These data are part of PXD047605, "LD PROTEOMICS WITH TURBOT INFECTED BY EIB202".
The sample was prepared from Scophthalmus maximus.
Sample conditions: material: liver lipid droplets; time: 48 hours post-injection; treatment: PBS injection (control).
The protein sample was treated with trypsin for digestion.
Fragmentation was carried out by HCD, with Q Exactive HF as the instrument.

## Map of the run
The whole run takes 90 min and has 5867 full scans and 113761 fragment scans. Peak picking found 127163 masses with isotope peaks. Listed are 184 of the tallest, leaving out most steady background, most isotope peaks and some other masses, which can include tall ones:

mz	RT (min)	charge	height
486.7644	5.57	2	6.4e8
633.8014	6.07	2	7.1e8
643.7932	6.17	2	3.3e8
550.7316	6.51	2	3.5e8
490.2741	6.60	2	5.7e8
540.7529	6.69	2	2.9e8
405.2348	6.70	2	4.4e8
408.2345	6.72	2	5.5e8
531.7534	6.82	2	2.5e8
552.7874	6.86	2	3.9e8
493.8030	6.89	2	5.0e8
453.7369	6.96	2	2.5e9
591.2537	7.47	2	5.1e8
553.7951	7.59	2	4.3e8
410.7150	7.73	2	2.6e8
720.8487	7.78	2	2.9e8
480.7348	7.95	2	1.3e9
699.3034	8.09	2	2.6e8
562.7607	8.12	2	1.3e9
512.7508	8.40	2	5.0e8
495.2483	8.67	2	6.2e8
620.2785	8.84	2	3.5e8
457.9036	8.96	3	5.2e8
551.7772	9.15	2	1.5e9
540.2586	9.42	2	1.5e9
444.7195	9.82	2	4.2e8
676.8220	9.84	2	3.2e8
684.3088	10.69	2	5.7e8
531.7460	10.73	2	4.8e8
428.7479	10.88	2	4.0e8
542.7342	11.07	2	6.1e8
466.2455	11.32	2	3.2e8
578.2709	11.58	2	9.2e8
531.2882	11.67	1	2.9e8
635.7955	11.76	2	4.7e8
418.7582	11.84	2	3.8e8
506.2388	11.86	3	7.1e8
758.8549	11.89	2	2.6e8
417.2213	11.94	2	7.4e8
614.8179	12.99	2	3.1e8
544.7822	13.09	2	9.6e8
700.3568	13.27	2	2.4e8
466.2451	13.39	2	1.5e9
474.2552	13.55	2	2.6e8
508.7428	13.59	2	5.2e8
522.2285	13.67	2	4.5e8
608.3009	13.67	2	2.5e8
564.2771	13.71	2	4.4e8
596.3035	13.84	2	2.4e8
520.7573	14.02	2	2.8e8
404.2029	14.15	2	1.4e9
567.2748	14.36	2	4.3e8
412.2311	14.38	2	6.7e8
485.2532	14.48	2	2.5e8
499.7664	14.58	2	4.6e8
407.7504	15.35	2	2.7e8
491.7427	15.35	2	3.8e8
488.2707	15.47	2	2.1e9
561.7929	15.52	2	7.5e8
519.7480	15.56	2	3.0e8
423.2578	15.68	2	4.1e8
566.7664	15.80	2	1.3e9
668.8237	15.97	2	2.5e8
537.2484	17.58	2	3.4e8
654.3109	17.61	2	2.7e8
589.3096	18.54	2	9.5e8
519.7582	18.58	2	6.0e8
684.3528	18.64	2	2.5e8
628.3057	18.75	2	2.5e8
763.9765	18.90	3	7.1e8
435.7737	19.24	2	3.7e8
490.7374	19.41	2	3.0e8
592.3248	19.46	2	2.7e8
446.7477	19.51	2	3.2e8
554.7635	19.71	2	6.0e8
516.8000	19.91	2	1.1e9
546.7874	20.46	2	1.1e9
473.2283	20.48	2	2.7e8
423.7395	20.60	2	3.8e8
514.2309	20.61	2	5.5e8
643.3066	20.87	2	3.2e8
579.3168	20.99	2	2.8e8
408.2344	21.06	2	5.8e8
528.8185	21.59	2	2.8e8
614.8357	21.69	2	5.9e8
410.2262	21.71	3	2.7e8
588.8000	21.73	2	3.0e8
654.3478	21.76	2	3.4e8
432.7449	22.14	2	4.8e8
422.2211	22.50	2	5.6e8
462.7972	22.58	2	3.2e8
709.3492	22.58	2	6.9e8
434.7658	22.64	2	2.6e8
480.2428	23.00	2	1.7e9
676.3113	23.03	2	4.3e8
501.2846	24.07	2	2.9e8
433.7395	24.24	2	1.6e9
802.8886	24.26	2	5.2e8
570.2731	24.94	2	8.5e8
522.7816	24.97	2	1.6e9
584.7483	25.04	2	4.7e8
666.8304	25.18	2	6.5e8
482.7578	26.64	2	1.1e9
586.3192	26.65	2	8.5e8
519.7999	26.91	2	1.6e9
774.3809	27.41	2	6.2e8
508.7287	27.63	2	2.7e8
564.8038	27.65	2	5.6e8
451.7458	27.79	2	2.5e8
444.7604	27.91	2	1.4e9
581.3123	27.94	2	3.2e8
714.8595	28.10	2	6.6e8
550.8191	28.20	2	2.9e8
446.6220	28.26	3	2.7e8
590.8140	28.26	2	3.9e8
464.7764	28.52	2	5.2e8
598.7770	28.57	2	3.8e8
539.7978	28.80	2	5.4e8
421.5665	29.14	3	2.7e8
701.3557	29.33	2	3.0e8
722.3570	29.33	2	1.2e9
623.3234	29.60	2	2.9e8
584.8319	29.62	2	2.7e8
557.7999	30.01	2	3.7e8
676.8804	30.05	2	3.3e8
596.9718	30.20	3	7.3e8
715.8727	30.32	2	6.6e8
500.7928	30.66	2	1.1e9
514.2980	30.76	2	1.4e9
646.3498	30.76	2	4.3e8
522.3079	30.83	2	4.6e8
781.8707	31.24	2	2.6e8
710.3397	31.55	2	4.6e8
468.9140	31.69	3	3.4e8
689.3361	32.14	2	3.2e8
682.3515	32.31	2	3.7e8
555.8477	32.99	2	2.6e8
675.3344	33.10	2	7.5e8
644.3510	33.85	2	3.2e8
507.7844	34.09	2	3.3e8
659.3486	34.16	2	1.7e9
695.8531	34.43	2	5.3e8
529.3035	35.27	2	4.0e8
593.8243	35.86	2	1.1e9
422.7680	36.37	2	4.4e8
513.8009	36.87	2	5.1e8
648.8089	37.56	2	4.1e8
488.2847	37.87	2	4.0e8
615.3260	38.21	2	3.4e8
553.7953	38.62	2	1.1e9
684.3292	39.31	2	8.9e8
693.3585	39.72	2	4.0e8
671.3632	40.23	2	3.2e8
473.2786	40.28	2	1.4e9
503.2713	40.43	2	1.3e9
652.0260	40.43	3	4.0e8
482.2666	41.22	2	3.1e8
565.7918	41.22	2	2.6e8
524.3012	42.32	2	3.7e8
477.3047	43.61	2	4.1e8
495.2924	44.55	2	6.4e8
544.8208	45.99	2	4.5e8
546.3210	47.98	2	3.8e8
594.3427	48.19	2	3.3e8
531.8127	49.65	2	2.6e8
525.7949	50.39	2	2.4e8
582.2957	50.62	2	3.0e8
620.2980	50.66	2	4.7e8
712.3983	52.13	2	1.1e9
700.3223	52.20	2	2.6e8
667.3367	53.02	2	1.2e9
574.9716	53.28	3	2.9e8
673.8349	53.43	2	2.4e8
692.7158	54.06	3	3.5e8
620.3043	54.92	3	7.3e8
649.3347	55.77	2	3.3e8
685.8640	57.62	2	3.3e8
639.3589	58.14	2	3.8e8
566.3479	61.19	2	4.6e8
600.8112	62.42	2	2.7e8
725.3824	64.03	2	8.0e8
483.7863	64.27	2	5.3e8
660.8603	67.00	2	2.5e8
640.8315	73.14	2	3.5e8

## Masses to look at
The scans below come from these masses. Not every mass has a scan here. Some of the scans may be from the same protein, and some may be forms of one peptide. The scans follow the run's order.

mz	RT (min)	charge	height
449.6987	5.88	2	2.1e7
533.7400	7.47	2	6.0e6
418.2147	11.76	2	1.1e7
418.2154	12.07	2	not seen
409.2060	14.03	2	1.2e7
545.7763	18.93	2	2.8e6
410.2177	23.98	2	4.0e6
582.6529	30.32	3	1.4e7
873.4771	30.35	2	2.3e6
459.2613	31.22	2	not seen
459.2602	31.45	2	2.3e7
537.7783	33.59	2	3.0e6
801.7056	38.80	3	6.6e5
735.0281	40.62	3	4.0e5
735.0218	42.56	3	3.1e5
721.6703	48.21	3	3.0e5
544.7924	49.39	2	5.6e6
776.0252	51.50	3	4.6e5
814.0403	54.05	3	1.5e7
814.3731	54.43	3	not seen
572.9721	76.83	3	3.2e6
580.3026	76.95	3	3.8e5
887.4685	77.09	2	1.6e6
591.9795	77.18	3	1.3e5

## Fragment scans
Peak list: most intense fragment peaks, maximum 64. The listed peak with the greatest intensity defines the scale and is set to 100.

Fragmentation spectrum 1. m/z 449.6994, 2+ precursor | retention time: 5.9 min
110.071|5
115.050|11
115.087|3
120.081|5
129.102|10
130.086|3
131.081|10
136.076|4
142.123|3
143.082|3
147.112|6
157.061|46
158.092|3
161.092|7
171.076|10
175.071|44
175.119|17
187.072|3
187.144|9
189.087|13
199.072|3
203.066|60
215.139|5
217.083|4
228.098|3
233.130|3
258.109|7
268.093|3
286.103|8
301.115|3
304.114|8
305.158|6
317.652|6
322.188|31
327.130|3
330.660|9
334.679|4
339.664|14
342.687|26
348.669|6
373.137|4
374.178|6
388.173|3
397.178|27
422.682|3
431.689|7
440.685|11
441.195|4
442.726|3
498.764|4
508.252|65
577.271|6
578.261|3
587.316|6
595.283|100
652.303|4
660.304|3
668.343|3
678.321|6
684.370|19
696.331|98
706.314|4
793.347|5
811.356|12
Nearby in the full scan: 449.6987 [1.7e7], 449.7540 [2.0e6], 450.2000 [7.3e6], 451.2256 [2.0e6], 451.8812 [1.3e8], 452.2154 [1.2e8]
Peak assignments:
- y1, 175.119
- y2, 322.188
- y4, 508.252
- y5, 595.283
- y6, 696.331
- y6++, 348.669
- y7, 811.356
- b2, 203.066
- b3, 304.114
- y1-NH3, 158.092
- y2-NH3, 305.158
- y5-H2O, 577.271
- y5-NH3, 578.261
- y6-H2O, 678.321
- y6-H2O++, 339.664
- y7-H2O, 793.347
- y7-H2O++, 397.178
- b3-H2O, 286.103
- b4-H2O, 373.137
- a2, 175.071
- TS-CO internal, 161.092
- TS-H2O internal, 171.076
- GE internal, 187.072
- TS internal, 189.087
- DT-H2O internal, 199.072
- DT internal, 217.083
- imm(F), 120.081
Candidates, best first:
1. SDTSGEFR - confident, 99%

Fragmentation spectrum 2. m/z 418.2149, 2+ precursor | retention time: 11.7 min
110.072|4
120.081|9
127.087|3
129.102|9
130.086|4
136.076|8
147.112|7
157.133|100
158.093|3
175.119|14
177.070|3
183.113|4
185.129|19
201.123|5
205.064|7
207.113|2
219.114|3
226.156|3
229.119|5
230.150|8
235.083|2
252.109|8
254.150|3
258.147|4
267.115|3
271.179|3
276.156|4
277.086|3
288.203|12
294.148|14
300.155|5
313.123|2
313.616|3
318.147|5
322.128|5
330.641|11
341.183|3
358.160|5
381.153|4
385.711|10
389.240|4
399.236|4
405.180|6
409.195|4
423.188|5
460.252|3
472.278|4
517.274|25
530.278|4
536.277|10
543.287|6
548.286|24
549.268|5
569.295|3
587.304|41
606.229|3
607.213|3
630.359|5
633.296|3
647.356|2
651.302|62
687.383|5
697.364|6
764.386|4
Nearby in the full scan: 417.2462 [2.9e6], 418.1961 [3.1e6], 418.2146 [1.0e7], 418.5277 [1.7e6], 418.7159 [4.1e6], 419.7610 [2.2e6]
Peak assignments:
- y1, 147.112
- y2, 294.148
- y3, 423.188
- y4, 536.277
- y5, 651.302
- y6, 764.386
- b2, 185.129
- b3, 300.155
- y1-H2O, 129.102
- y1-NH3, 130.086
- y2-CH4SO, 230.150
- y3-H2O, 405.180
- y4-CH4SO, 472.278
- y5-CH4SO, 587.304
- y5-H2O, 633.296
- a2, 157.133
- ID-CO internal, 201.123
- ID internal, 229.119
- EM(ox) internal, 277.086
- DLE internal, 358.160
Candidates, best first:
1. AIDLEM(ox)K - confident, 99%

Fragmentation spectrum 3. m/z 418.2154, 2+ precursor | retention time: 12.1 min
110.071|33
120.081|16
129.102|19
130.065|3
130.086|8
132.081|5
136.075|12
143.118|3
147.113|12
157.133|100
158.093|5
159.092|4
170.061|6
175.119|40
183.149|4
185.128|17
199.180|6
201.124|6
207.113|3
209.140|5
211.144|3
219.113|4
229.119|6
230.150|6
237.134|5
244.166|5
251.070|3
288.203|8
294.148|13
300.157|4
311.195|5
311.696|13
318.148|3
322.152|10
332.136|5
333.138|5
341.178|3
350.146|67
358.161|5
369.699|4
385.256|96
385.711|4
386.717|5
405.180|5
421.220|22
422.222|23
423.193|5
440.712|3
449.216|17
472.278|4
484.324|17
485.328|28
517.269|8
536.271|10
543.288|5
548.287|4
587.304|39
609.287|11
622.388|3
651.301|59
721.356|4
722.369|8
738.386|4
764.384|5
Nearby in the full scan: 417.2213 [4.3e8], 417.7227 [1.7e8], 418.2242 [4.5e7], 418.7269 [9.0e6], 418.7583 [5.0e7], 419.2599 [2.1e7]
Same precursor as scan 2 and at about the same time. The peaks in common include that scan's b2, b3, y1, y2, y3, y4, y5 and y6.
Peak assignments:
- y1, 147.113
- y2, 294.148
- y3, 423.193
- y4, 536.271
- y5, 651.301
- y6, 764.384
- b2, 185.128
- b3, 300.157
- y1-H2O, 129.102
- y1-NH3, 130.086
- y2-CH4SO, 230.150
- y3-H2O, 405.180
- y4-CH4SO, 472.278
- y5-CH4SO, 587.304
- a2, 157.133
- DLE internal, 358.161
Candidates, best first:
1. AIDLEM(ox)K - confident, 99%

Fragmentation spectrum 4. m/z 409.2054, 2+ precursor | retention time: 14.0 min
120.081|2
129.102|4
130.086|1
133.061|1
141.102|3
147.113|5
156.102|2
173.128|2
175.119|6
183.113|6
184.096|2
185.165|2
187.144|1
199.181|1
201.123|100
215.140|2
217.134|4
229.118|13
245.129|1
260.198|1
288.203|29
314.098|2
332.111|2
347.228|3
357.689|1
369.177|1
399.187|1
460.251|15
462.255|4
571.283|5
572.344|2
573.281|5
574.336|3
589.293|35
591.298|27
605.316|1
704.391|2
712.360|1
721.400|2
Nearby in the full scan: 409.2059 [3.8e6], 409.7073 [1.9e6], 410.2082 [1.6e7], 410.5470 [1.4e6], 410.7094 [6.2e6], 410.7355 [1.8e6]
Peak assignments:
- y1, 175.119
- y2, 288.203
- y4, 460.251
- y5, 589.293
- b2, 229.118
- y5-H2O, 571.283
- a2, 201.123
Candidates, best first:
1. DLEGDIR - fairly confident, 95%

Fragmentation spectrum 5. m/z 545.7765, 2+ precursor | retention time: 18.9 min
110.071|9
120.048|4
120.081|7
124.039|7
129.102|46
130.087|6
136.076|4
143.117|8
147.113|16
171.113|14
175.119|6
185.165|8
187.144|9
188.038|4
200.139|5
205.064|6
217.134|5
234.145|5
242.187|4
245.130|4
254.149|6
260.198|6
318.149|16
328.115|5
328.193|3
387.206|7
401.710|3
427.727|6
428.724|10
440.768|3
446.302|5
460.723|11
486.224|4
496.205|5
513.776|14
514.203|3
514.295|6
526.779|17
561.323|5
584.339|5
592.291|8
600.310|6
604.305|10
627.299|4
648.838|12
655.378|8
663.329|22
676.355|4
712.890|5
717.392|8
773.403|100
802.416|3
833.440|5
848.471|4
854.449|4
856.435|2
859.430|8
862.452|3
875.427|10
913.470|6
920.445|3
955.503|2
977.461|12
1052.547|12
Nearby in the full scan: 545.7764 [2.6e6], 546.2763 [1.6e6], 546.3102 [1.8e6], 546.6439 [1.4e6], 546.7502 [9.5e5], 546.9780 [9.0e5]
Peak assignments:
- y1, 147.113
- y2, 260.198
- y4, 446.302
- y5, 561.323
- y6, 676.355
- y7, 773.403
- y7++, 387.206
- y8, 920.445
- y8++, 460.723
- y9, 977.461
- b2, 171.113
- b3, 318.149
- y1-H2O, 129.102
- y1-NH3, 130.087
- y2-H2O, 242.187
- y8-CH4SO++, 428.724
- b3-CH4SO, 254.149
- a2, 143.117
- prec-CH4SO++, 513.776
- PDD internal, 328.115
- PDDSVL internal, 627.299
Candidates, best first:
1. LGM(ox)PDDSVLK - confident, 99%

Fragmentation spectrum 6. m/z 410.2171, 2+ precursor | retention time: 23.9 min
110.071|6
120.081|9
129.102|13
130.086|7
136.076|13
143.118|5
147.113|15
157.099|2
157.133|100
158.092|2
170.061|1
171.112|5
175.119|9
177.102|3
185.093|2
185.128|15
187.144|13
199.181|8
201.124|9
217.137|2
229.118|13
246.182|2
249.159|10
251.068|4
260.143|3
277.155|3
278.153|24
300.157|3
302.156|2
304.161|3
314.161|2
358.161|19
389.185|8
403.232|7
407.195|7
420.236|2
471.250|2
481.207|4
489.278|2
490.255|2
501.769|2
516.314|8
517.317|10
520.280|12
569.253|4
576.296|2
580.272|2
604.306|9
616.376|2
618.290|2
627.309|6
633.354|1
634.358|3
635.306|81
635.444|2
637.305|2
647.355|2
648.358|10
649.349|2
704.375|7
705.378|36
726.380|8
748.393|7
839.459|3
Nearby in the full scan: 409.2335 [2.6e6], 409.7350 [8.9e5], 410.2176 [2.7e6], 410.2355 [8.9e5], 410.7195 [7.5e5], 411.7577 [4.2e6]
Relative to scan 2, this peptide measures about 16.00 Da lighter. The peaks in common include scan 2's b2, b3 and y1. Moved by the same mass: that scan's y2 to 278.153, y3 to 407.195, y4 to 520.280, y5 to 635.306, y6 to 748.393.
Peak assignments:
- y1, 147.113
- y2, 278.153
- y3, 407.195
- y4, 520.280
- y5, 635.306
- y6, 748.393
- b2, 185.128
- b3, 300.157
- y1-H2O, 129.102
- y1-NH3, 130.086
- y2-H2O, 260.143
- y3-H2O, 389.185
- a2, 157.133
- ID-CO internal, 201.124
- ID internal, 229.118
- DLE internal, 358.161
Candidates, best first:
1. AIDLEMK - confident, 99%
Likely co-fragmented peptide: LGMLVER (2+), giving b2 171.112, y1 175.119, b3 302.156, y2 304.161, y3 403.232, y4 516.314, y5 647.355, y6 704.375

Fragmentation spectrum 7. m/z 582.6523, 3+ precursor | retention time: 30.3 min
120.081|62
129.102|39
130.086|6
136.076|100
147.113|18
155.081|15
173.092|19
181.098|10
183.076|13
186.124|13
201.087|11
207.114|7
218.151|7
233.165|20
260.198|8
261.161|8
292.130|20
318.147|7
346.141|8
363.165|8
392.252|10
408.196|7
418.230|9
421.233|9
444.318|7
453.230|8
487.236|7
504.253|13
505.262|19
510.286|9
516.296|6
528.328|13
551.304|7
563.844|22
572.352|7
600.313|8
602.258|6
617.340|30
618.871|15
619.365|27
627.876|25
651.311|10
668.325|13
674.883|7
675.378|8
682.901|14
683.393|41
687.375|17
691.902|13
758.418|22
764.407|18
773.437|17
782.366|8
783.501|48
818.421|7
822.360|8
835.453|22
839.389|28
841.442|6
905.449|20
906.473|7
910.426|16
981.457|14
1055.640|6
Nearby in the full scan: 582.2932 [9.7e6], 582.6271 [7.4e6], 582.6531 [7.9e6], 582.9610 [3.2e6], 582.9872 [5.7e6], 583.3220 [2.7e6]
Peak assignments:
- y1, 147.113
- y2, 260.198
- y4, 444.318
- y7, 783.501
- y7++, 392.252
- y10, 1055.640
- y10++, 528.328
- y11++, 563.844
- y12++, 627.876
- y13++, 691.902
- y14++, 773.437
- b2, 201.087
- y1-H2O, 129.102
- y1-NH3, 130.086
- y12-H2O++, 618.871
- y12-NH3++, 619.365
- y13-H2O++, 682.901
- y13-NH3++, 683.393
- b2-H2O, 183.076
- b3-H2O, 346.141
- b5-H2O, 602.258
- a2, 173.092
- GK internal, 186.124
- YQ internal, 292.130
- AYQ internal, 363.165
- imm(Y), 136.076
Candidates, best first:
1. EAYQQASGKPLELALK - confident, 99%
Likely co-fragmented peptide: KFNNLFAAGNYSEAAK (3+), giving y2 218.151, y4 418.230, b4 504.253, y5 505.262, b5 617.340, y6 668.325, b6 764.407, y7 782.366, b7 835.453, y8 839.389, y9 910.426

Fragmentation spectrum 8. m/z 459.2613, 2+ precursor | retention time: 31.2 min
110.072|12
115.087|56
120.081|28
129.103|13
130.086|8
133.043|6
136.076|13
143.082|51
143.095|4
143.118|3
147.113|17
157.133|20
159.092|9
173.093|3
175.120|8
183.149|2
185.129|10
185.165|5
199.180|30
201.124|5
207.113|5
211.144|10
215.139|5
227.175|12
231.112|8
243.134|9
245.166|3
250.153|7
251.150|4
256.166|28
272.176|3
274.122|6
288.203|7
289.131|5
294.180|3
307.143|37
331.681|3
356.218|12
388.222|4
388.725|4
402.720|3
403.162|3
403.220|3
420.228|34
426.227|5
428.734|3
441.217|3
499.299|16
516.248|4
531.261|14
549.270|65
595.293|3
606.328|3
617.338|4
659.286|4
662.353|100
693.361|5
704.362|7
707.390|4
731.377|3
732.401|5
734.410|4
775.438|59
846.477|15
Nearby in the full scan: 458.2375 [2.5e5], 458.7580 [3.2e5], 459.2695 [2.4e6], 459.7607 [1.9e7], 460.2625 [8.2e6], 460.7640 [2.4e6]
Peak assignments:
- y1, 147.113
- y2, 307.143
- y3, 420.228
- y4, 549.270
- y5, 662.353
- y5++, 331.681
- y6, 775.438
- y6++, 388.222
- y7, 846.477
- b2, 143.082
- b3, 256.166
- y1-H2O, 129.103
- y1-NH3, 130.086
- y2-H2O, 289.131
- y4-H2O, 531.261
- a2, 115.087
- AL-CO internal, 157.133
- AL internal, 185.129
- LL-CO internal, 199.180
- LE-CO internal, 215.139
- LL internal, 227.175
- LE internal, 243.134
- LC(cam) internal, 274.122
- LLE internal, 356.218
- ELC(cam) internal, 403.162
- LELC(cam) internal, 516.248
- imm(C(cam)), 133.043
- y6++ 13C, 388.725
Candidates, best first:
1. AALLELC(cam)K - confident, 99%

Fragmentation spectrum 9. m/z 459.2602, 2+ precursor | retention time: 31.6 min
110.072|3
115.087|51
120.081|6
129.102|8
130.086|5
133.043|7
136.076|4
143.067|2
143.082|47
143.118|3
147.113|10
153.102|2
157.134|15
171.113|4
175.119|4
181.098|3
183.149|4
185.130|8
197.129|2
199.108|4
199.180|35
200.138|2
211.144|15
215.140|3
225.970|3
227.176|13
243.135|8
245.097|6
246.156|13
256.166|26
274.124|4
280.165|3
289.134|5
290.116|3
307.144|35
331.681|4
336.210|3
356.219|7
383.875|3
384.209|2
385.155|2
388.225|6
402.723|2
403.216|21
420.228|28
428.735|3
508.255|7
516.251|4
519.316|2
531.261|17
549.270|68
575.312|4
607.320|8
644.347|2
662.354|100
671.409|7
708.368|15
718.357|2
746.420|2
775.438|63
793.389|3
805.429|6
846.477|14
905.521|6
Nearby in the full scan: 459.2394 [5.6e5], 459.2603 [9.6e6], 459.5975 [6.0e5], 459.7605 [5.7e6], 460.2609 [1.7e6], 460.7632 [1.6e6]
The same precursor as scan 8 and at about the same time. Shared peaks include scan 8's y2, y3, y4, y5, y5++, y6, y6++ and y7.
Peak assignments:
- y1, 147.113
- y2, 307.144
- y3, 420.228
- y4, 549.270
- y5, 662.354
- y5++, 331.681
- y6, 775.438
- y6++, 388.225
- y7, 846.477
- b2, 143.082
- b3, 256.166
- y1-H2O, 129.102
- y1-NH3, 130.086
- y2-H2O, 289.134
- y2-NH3, 290.116
- y4-H2O, 531.261
- y5-H2O, 644.347
- a2, 115.087
- AL-CO internal, 157.134
- AL internal, 185.130
- LL-CO internal, 199.180
- LE-CO internal, 215.140
- LL internal, 227.176
- LE internal, 243.135
- LC(cam) internal, 274.124
- LLE internal, 356.219
- LELC(cam) internal, 516.251
- imm(C(cam)), 133.043
Candidates, best first:
1. AALLELC(cam)K - confident, 99%

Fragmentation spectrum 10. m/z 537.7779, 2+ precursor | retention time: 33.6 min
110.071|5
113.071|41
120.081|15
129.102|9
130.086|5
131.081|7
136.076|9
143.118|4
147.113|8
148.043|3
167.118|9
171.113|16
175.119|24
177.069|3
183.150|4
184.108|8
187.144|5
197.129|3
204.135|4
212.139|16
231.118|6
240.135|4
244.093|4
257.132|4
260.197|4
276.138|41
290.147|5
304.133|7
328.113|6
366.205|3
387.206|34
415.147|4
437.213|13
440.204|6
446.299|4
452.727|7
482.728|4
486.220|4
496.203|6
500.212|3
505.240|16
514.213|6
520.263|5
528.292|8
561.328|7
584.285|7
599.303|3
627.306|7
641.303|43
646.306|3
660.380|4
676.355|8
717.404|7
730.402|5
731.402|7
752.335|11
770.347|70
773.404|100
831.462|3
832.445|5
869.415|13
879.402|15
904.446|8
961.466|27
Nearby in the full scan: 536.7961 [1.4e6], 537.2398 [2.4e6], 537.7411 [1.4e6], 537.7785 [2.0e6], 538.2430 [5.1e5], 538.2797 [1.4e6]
Relative to scan 5, the neutral mass is about 16.00 Da lighter. Shared peaks include that scan's b2, y1, y2, y4, y5, y6, y7 and y7++. Moved by the same mass, divided by the ion's charge: that scan's y8 to 904.446, y8++ to 452.727, y9 to 961.466.
Peak assignments:
- y1, 147.113
- y2, 260.197
- y4, 446.299
- y5, 561.328
- y6, 676.355
- y7, 773.404
- y7++, 387.206
- y8, 904.446
- y8++, 452.727
- y9, 961.466
- b2, 171.113
- y1-H2O, 129.102
- y1-NH3, 130.086
- a2, 143.118
- PDD internal, 328.113
- PDDS internal, 415.147
- PDDSV internal, 514.213
Candidates, best first:
1. LGMPDDSVLK - confident, 99%

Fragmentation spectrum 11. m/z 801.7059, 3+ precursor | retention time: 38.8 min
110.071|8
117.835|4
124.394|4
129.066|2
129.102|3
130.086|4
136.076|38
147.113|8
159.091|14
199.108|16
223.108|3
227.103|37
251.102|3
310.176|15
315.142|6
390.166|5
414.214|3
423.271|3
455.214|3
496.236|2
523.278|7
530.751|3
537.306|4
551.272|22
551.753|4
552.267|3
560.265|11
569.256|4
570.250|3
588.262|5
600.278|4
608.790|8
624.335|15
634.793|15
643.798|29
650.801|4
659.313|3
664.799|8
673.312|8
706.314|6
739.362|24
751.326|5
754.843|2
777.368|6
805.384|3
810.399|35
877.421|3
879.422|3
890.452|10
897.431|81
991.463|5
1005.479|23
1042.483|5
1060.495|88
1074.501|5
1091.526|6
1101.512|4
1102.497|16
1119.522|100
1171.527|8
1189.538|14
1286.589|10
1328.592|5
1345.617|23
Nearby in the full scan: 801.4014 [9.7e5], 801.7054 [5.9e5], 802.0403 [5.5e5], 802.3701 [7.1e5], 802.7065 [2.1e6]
Peak assignments:
- y1, 147.113
- y6, 777.368
- y8, 1005.479
- y9, 1102.497
- y9++, 551.753
- y10++, 600.278
- y11, 1286.589
- y11++, 643.798
- y16++, 879.422
- y1-H2O, 129.102
- y1-NH3, 130.086
- y5-NH3, 673.312
- y11-H2O++, 634.793
- imm(H), 110.071
Candidates, best first:
1. ALQDMSLSSPSSPPPMSM(diox)RHSK - doubtful, 30%

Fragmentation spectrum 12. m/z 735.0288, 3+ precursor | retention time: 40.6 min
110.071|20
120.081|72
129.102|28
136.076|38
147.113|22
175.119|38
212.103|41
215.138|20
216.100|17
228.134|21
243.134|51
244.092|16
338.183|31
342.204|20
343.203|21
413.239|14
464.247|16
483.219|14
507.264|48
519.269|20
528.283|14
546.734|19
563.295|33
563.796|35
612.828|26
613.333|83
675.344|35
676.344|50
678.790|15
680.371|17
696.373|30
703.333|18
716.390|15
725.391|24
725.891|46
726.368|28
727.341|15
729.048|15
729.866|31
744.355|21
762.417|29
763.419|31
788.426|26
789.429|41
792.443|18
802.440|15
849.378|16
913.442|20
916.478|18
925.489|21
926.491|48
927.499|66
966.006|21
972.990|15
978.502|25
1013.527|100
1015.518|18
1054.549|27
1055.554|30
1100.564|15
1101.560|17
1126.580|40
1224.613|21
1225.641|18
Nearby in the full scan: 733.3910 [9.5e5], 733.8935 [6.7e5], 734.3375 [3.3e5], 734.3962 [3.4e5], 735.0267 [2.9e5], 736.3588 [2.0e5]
Peak assignments:
- y1, 147.113
- y8, 802.440
- y9, 916.478
- y10, 1013.527
- y10++, 507.264
- y11, 1100.564
- y14++, 729.866
- b2, 244.092
- b8, 744.355
- y1-H2O, 129.102
- b5-H2O, 483.219
- a2, 216.100
- VLE internal, 342.204
- AVLE internal, 413.239
- imm(F), 120.081
- y11 13C, 1101.560
Candidates, best first:
1. NEGTVTAAPNFSPNGDAAVLEK selected as M+1 - fairly confident, 90%

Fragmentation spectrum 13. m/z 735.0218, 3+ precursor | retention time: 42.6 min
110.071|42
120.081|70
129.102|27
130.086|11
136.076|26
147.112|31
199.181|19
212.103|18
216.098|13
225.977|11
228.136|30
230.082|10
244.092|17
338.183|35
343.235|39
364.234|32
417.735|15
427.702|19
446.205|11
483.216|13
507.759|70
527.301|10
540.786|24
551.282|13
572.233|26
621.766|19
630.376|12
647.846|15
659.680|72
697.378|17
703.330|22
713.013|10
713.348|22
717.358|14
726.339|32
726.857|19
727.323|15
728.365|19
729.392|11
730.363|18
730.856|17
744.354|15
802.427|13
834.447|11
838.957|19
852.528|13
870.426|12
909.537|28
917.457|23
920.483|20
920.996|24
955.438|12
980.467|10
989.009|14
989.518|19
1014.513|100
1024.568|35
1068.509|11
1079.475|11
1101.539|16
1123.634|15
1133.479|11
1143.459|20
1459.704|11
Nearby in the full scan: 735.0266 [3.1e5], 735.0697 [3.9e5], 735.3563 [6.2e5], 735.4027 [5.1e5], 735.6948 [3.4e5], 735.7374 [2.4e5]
Peak assignments:
- y1, 147.112
- y6, 630.376
- y8, 802.427
- y9, 917.457
- y10, 1014.513
- y10++, 507.759
- y11, 1101.539
- y11++, 551.282
- y14, 1459.704
- y14++, 730.363
- b2, 244.092
- b8, 744.354
- b10, 955.438
- y1-H2O, 129.102
- y1-NH3, 130.086
- b5-H2O, 483.216
- b8-H2O, 726.339
- b8-NH3, 727.323
- a2, 216.098
- PNFS internal, 446.205
- imm(F), 120.081
Candidates, best first:
1. NEGTVTAAPNFSPN(deam)GDAAVLEK - fairly confident, 90%

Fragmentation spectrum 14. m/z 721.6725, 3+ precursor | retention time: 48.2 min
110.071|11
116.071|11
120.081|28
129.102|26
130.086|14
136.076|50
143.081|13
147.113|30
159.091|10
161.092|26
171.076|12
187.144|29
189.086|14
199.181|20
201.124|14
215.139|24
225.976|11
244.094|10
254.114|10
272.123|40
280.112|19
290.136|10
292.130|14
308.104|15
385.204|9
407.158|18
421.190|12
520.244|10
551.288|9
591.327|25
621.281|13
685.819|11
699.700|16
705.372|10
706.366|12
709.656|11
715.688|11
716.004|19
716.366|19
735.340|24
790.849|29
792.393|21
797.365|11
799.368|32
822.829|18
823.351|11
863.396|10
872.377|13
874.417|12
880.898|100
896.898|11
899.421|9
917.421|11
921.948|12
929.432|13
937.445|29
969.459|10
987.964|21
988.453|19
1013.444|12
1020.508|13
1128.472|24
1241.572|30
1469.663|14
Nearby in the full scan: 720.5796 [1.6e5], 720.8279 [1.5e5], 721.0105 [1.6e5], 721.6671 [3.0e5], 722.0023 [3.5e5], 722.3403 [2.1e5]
Peak assignments:
- y1, 147.113
- y6, 797.365
- y8, 1013.444
- y9, 1128.472
- y10, 1241.572
- y10++, 621.281
- y12, 1469.663
- y12++, 735.340
- y13++, 799.368
- y14++, 880.898
- y15++, 937.445
- y16++, 987.964
- b2, 189.086
- b3, 290.136
- y1-H2O, 129.102
- y1-NH3, 130.086
- y13-NH3++, 790.849
- y14-NH3++, 872.377
- b2-H2O, 171.076
- b3-H2O, 272.123
- b4-H2O, 385.204
- a2, 161.092
- prec-NH3+++, 716.004
- TL-CO internal, 187.144
- TL internal, 215.139
- QD internal, 244.094
- YQ internal, 292.130
- YQD internal, 407.158
- LYQD internal, 520.244
- imm(Y), 136.076
Candidates, best first:
1. STTLYQDILDDTKDDYEK - confident, 99%

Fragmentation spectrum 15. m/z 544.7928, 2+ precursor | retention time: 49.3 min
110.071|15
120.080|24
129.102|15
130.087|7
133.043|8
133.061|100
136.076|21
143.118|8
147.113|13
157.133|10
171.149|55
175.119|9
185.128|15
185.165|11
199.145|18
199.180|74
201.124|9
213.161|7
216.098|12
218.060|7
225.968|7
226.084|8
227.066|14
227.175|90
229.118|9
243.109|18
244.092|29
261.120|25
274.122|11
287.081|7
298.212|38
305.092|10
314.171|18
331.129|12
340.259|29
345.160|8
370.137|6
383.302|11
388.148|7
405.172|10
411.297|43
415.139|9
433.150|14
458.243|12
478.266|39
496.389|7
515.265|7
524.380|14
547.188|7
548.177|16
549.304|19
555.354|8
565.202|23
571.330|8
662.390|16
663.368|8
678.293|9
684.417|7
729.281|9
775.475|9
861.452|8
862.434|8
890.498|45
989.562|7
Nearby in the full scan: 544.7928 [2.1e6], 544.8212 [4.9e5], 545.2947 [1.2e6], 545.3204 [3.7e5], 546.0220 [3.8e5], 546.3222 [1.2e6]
Peak assignments:
- y1, 133.061
- y2, 261.120
- y4, 405.172
- y5, 565.202
- y6, 678.293
- b2, 227.175
- b3, 340.259
- b4, 411.297
- b5, 524.380
- b6, 684.417
- y2-H2O, 243.109
- y2-NH3, 244.092
- y3-NH3, 331.129
- y4-NH3, 388.148
- y5-H2O, 547.188
- y5-NH3, 548.177
- a2, 199.180
- a4, 383.302
- a5, 496.389
- LA-CO internal, 157.133
- LA internal, 185.128
- SQ internal, 216.098
- C(cam)G internal, 218.060
- LC(cam) internal, 274.122
- C(cam)GS-H2O internal, 287.081
- LLA internal, 298.212
- C(cam)GS internal, 305.092
- ALC(cam) internal, 345.160
- C(cam)GSQ internal, 433.150
- LALC(cam) internal, 458.243
- imm(C(cam)), 133.043
Candidates, best first:
1. ILLALC(cam)GSQN - confident, 99%
Likely co-fragmented peptide: VVDLLAPYAK (2+), giving y1 147.113, b2 199.145, b3 314.171, y4 478.266, y5 549.304, y6 662.390, y7 775.475, y8 890.498, y9 989.562

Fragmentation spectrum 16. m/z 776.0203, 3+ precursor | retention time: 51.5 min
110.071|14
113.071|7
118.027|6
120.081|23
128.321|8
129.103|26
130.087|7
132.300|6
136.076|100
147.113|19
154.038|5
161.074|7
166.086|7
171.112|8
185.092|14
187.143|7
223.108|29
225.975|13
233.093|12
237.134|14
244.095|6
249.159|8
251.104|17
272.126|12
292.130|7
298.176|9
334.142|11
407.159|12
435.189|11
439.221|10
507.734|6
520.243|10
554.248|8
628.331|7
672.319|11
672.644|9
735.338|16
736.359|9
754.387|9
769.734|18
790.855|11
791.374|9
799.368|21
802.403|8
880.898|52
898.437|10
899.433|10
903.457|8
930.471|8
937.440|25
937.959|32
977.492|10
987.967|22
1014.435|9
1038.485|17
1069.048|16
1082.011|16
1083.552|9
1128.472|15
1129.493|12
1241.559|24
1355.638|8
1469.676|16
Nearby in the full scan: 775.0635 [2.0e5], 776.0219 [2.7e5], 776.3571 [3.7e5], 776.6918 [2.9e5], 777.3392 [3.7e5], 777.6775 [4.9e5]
Relative to scan 14, this peptide measures about 163.04 Da heavier. The peaks in common include that scan's y9, y10, y12, y12++, y13++, y14++, y15++ and y16++.
Peak assignments:
- y1, 147.113
- y3, 439.221
- y4, 554.248
- y9, 1128.472
- y10, 1241.559
- y12, 1469.676
- y12++, 735.338
- y13++, 799.368
- y14++, 880.898
- y15++, 937.440
- y16++, 987.967
- y17++, 1038.485
- y18++, 1082.011
- b2, 251.104
- y1-H2O, 129.103
- y1-NH3, 130.087
- y13-NH3++, 790.855
- b2-H2O, 233.093
- b3-H2O, 334.142
- b4-H2O, 435.189
- a2, 223.108
- QD internal, 244.095
- YQ internal, 292.130
- YQD internal, 407.159
- LYQD internal, 520.243
- imm(Y), 136.076
Candidates, best first:
1. YSTTLYQDILDDTKDDYEK - fairly confident, 90%

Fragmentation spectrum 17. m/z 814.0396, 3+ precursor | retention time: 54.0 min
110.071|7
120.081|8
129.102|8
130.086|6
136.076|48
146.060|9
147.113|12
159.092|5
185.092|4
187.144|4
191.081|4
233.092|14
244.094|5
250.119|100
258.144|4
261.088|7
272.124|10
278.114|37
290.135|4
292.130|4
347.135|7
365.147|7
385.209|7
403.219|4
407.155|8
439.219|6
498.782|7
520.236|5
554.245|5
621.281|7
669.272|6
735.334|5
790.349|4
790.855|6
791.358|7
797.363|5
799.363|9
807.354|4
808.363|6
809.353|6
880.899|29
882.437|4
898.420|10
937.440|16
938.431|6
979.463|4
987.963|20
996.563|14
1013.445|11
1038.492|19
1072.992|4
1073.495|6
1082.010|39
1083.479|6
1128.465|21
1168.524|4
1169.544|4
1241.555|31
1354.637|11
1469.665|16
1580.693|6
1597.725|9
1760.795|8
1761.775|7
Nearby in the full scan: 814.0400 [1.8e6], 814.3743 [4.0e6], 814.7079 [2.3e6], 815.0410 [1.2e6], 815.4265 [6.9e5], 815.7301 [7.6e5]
Compared with scan 16, the neutral mass is about 114.06 Da heavier. The peaks in common include scan 16's y12, y12++, y13++, y14++, y15++, y16++, y17++ and y18++.
Peak assignments:
- y1, 147.113
- y3, 439.219
- y4, 554.245
- y5, 669.272
- y6, 797.363
- y7, 898.420
- y8, 1013.445
- y9, 1128.465
- y10, 1241.555
- y10++, 621.281
- y11, 1354.637
- y12, 1469.665
- y12++, 735.334
- y13, 1597.725
- y13++, 799.363
- y14, 1760.795
- y14++, 880.899
- y15++, 937.440
- y16++, 987.963
- y17++, 1038.492
- y18++, 1082.010
- b2, 278.114
- b3, 365.147
- y1-H2O, 129.102
- y1-NH3, 130.086
- y2-H2O, 258.144
- y13-NH3, 1580.693
- y13-NH3++, 790.855
- y16-NH3++, 979.463
- y18-H2O++, 1072.992
- y18-NH3++, 1073.495
- b2-NH3, 261.088
- b3-H2O, 347.135
- a2, 250.119
- prec-NH3+++, 808.363
- QD internal, 244.094
- STT-H2O internal, 272.124
- STT internal, 290.135
- YQ internal, 292.130
- STTL internal, 403.219
- YQD internal, 407.155
- imm(Y), 136.076
- y13-NH3++ 13C, 791.358
Candidates, best first:
1. NYSTTLYQDILDDTKDDYEK - confident, 99%

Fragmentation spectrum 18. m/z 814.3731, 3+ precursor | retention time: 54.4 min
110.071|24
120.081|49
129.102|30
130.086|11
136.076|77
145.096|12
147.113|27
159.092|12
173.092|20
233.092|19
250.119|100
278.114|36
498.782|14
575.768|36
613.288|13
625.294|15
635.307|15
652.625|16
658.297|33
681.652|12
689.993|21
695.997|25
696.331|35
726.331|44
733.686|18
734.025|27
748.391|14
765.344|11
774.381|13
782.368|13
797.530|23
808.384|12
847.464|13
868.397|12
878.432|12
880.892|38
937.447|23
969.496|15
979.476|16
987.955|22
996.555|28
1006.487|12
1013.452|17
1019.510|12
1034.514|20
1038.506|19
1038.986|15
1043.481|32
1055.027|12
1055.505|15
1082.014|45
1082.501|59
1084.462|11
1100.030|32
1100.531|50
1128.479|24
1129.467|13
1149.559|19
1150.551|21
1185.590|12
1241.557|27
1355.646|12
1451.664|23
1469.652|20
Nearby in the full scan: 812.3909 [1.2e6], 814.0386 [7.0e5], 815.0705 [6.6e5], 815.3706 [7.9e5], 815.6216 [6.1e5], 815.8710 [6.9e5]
Peak assignments:
- y1, 147.113
- y8, 1013.452
- y9, 1128.479
- y10, 1241.557
- y12, 1469.652
- y14++, 880.892
- y15++, 937.447
- y16++, 987.955
- y17++, 1038.506
- y18++, 1082.014
- b2, 278.114
- y1-H2O, 129.102
- y1-NH3, 130.086
- y12-H2O, 1451.664
- y12-H2O++, 726.331
- a2, 250.119
- imm(Y), 136.076
Candidates, best first:
1. NYSTTLYQDILDDTKDDYEK selected as M+1 - confident, 99%

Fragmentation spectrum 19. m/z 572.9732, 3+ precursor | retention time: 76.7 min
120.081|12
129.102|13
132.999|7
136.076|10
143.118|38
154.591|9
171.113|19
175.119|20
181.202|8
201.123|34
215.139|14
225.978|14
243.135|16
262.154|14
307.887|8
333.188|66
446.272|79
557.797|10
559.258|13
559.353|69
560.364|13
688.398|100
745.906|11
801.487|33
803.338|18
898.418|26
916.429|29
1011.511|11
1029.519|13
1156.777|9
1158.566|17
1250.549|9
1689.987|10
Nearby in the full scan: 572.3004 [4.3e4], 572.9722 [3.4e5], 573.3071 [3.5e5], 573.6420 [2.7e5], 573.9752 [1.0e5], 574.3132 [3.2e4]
Peak assignments:
- y1, 175.119
- y2, 262.154
- y3, 333.188
- y4, 446.272
- y5, 559.353
- y6, 688.398
- y7, 801.487
- b2, 171.113
- b8, 803.338
- b9, 916.429
- b10, 1029.519
- b11, 1158.566
- b9-H2O, 898.418
- b10-H2O, 1011.511
- a2, 143.118
- TL internal, 215.139
- IE internal, 243.135
Candidates, best first:
1. GLGTEEDTLIEILASR - confident, 99%

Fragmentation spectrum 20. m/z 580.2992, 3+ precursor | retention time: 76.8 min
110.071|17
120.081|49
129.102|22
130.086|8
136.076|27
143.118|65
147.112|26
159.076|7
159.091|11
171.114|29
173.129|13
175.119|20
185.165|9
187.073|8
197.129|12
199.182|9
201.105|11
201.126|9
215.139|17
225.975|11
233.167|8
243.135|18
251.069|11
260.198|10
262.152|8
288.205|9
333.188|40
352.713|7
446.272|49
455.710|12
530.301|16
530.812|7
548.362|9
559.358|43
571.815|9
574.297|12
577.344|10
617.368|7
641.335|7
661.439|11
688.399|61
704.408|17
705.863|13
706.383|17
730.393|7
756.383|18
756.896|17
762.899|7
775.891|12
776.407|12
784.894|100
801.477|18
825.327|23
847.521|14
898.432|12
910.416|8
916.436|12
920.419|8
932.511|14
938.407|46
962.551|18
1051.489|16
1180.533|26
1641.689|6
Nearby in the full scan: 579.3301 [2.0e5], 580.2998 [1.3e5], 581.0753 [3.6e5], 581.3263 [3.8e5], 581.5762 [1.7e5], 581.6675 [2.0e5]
Against scan 19, this peptide measures about 21.98 Da heavier. Shared peaks include that scan's b2, y1, y2, y3, y4, y5, y6 and y7. Shifted by that mass: scan 19's b8 to 825.327, b9 to 938.407, b10 to 1051.489, b11 to 1180.533.
Peak assignments:
- y1, 175.119
- y2, 262.152
- y3, 333.188
- y4, 446.272
- y5, 559.358
- y6, 688.399
- y7, 801.477
- y11++, 641.335
- y12++, 705.863
- y13++, 756.383
- y14++, 784.894
- b2, 171.114
- b8, 825.327
- b9, 938.407
- b10, 1051.489
- b11, 1180.533
- y14-H2O++, 775.891
- a2, 143.118
- a9, 910.416
- prec-H2O+++, 574.297
- GT internal, 159.076
- TL-H2O internal, 197.129
- TL internal, 215.139
- IE internal, 243.135
Candidates, best first:
1. GLGTEEDTLIEILASR, carrying a sodium ion in place of a proton (+21.982 Da) at an undetermined site - fairly confident, 90%

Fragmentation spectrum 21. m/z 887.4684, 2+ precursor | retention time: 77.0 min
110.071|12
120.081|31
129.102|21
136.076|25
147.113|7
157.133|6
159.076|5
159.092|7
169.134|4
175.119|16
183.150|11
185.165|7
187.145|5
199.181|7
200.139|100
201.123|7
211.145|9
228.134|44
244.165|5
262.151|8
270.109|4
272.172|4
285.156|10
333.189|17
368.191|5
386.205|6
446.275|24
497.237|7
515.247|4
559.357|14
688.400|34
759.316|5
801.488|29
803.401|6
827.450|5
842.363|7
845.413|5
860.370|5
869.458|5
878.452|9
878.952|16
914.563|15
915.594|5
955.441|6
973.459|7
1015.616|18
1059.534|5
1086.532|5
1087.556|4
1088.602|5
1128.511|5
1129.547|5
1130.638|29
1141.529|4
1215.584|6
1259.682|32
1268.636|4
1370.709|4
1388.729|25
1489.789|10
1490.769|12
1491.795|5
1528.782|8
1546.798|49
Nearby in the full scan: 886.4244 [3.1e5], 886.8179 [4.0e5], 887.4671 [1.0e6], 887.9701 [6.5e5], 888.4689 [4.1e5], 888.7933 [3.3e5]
Compared with scan 19, this peptide measures about 57.02 Da heavier. The peaks in common include scan 19's y1, y2, y3, y4, y5, y6 and y7. Moved by the same mass: scan 19's b2 to 228.134, b8 to 860.370, b9 to 973.459, b10 to 1086.532, b11 to 1215.584.
Peak assignments:
- y1, 175.119
- y2, 262.151
- y3, 333.189
- y4, 446.275
- y5, 559.357
- y6, 688.400
- y7, 801.488
- y8, 914.563
- y9, 1015.616
- y10, 1130.638
- y11, 1259.682
- y12, 1388.729
- y13, 1489.789
- y14, 1546.798
- b2, 228.134
- b3, 285.156
- b4, 386.205
- b5, 515.247
- b7, 759.316
- b8, 860.370
- b9, 973.459
- b10, 1086.532
- b11, 1215.584
- y12-H2O, 1370.709
- y14-H2O, 1528.782
- b4-H2O, 368.191
- b5-H2O, 497.237
- b8-H2O, 842.363
- b9-H2O, 955.441
- a2, 200.139
- prec-H2O++, 878.452
- prec-NH3++, 878.952
- GT internal, 159.076
Candidates, best first:
1. (cam)-GLGTEEDTLIEILASR - tentative, 60%

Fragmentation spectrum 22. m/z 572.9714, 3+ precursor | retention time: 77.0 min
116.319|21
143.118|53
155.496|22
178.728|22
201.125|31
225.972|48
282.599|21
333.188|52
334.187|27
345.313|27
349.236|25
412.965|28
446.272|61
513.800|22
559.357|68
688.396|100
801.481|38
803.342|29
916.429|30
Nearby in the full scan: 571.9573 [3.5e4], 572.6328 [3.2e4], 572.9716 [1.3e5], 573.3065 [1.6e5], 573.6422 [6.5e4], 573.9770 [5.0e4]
The same precursor as scan 19 and at about the same time. Recurring here: that scan's b8, b9, y3, y4, y5, y6 and y7.
Peak assignments:
- y3, 333.188
- y4, 446.272
- y5, 559.357
- y6, 688.396
- y7, 801.481
- b8, 803.342
- b9, 916.429
- a2, 143.118
Candidates, best first:
1. GLGTEEDTLIEILASR - fairly confident, 90%

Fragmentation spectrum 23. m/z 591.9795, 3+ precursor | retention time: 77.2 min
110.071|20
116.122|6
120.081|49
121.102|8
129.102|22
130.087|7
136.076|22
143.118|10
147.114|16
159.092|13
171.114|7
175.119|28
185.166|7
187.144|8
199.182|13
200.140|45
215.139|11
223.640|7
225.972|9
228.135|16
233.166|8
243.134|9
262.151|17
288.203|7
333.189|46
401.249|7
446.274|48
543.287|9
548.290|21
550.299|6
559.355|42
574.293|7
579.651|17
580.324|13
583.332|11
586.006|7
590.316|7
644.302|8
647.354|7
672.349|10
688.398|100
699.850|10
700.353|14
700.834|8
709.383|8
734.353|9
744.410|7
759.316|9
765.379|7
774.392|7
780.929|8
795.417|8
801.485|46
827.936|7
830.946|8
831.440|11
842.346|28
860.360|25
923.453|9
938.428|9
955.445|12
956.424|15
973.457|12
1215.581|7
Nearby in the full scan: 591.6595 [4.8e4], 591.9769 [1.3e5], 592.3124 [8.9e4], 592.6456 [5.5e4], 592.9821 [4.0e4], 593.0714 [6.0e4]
Peak assignments:
- y1, 175.119
- y2, 262.151
- y3, 333.189
- y4, 446.274
- y4++, 223.640
- y5, 559.355
- y6, 688.398
- y7, 801.485
- y7++, 401.249
- b2, 171.114
- b3, 228.135
- b7, 759.316
- b8, 860.360
- b9, 973.457
- b11, 1215.581
- b8-H2O, 842.346
- b9-H2O, 955.445
- a2, 143.118
- a3, 200.140
- TL-CO internal, 187.144
- TL internal, 215.139
- IE internal, 243.134
Candidates, best first:
1. GLGTE(cam)EDTLIEILASR - doubtful, 25%
2. GLGTEE(cam)DTLIEILASR - doubtful, 25%
3. GLGTEED(cam)TLIEILASR - doubtful, 20%
4. (cam)-GLGTEEDTLIEILASR - doubtful, 10%
These differ only in where the modification sits.

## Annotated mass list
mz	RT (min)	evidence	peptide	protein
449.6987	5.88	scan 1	SDTSGEFR	Annexin (A0A2U9BT25)
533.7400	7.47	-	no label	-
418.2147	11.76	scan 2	AIDLEM(ox)K	Annexin (A0A2U9BT25)
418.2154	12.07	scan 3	AIDLEM(ox)K	Annexin (A0A2U9BT25)
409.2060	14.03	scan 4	DLEGDIR	Annexin (A0A2U9BT25)
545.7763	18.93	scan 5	LGM(ox)PDDSVLK	Annexin (A0A2U9BT25)
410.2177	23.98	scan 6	AIDLEMK	Annexin (A0A2U9BT25)
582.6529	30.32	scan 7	EAYQQASGKPLELALK	Annexin (A0A2U9BT25)
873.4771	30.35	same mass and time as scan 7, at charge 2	EAYQQASGKPLELALK	Annexin (A0A2U9BT25)
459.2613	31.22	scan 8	AALLELC(cam)K	Annexin (A0A2U9BT25)
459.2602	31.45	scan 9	AALLELC(cam)K	Annexin (A0A2U9BT25)
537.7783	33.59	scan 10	LGMPDDSVLK	Annexin (A0A2U9BT25)
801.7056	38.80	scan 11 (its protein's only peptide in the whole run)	ALQDMSLSSPSSPPPMSM(diox)RHSK (only a guess)	INPPL1, if the peptide is right (rests on one peptide)
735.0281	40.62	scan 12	NEGTVTAAPNFSPNGDAAVLEK selected as M+1	Annexin (A0A2U9BT25)
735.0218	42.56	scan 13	NEGTVTAAPNFSPN(deam)GDAAVLEK	Annexin (A0A2U9BT25)
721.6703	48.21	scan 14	STTLYQDILDDTKDDYEK	Annexin (A0A2U9BT25)
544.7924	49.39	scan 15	ILLALC(cam)GSQN	a variant or close relative of Annexin (A0A2U9BT25)
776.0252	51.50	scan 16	YSTTLYQDILDDTKDDYEK	Annexin (A0A2U9BT25)
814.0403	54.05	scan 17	NYSTTLYQDILDDTKDDYEK	Annexin (A0A2U9BT25)
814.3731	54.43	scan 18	NYSTTLYQDILDDTKDDYEK selected as M+1	Annexin (A0A2U9BT25)
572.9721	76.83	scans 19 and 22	GLGTEEDTLIEILASR	Annexin (A0A2U9BT25)
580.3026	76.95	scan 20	GLGTEEDTLIEILASR, carrying a sodium ion in place of a proton (+21.982 Da) at an undetermined site	Annexin (A0A2U9BT25)
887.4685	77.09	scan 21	(cam)-GLGTEEDTLIEILASR (uncertain)	Annexin (A0A2U9BT25), if the peptide is right
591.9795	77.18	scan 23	GLGTE(cam)EDTLIEILASR (only a guess)	Annexin (A0A2U9BT25), if the peptide is right

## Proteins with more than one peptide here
- Scans 1, 2, 3, 4, 5, 6, 7, 8, 9, 10, 12, 13, 14, 15, 16, 17, 18, 19, 20 and 22: 12 peptides of Annexin (SMAX5B_010844, A0A2U9BT25) or of its close relatives. Scans 21 and 23 may belong here too.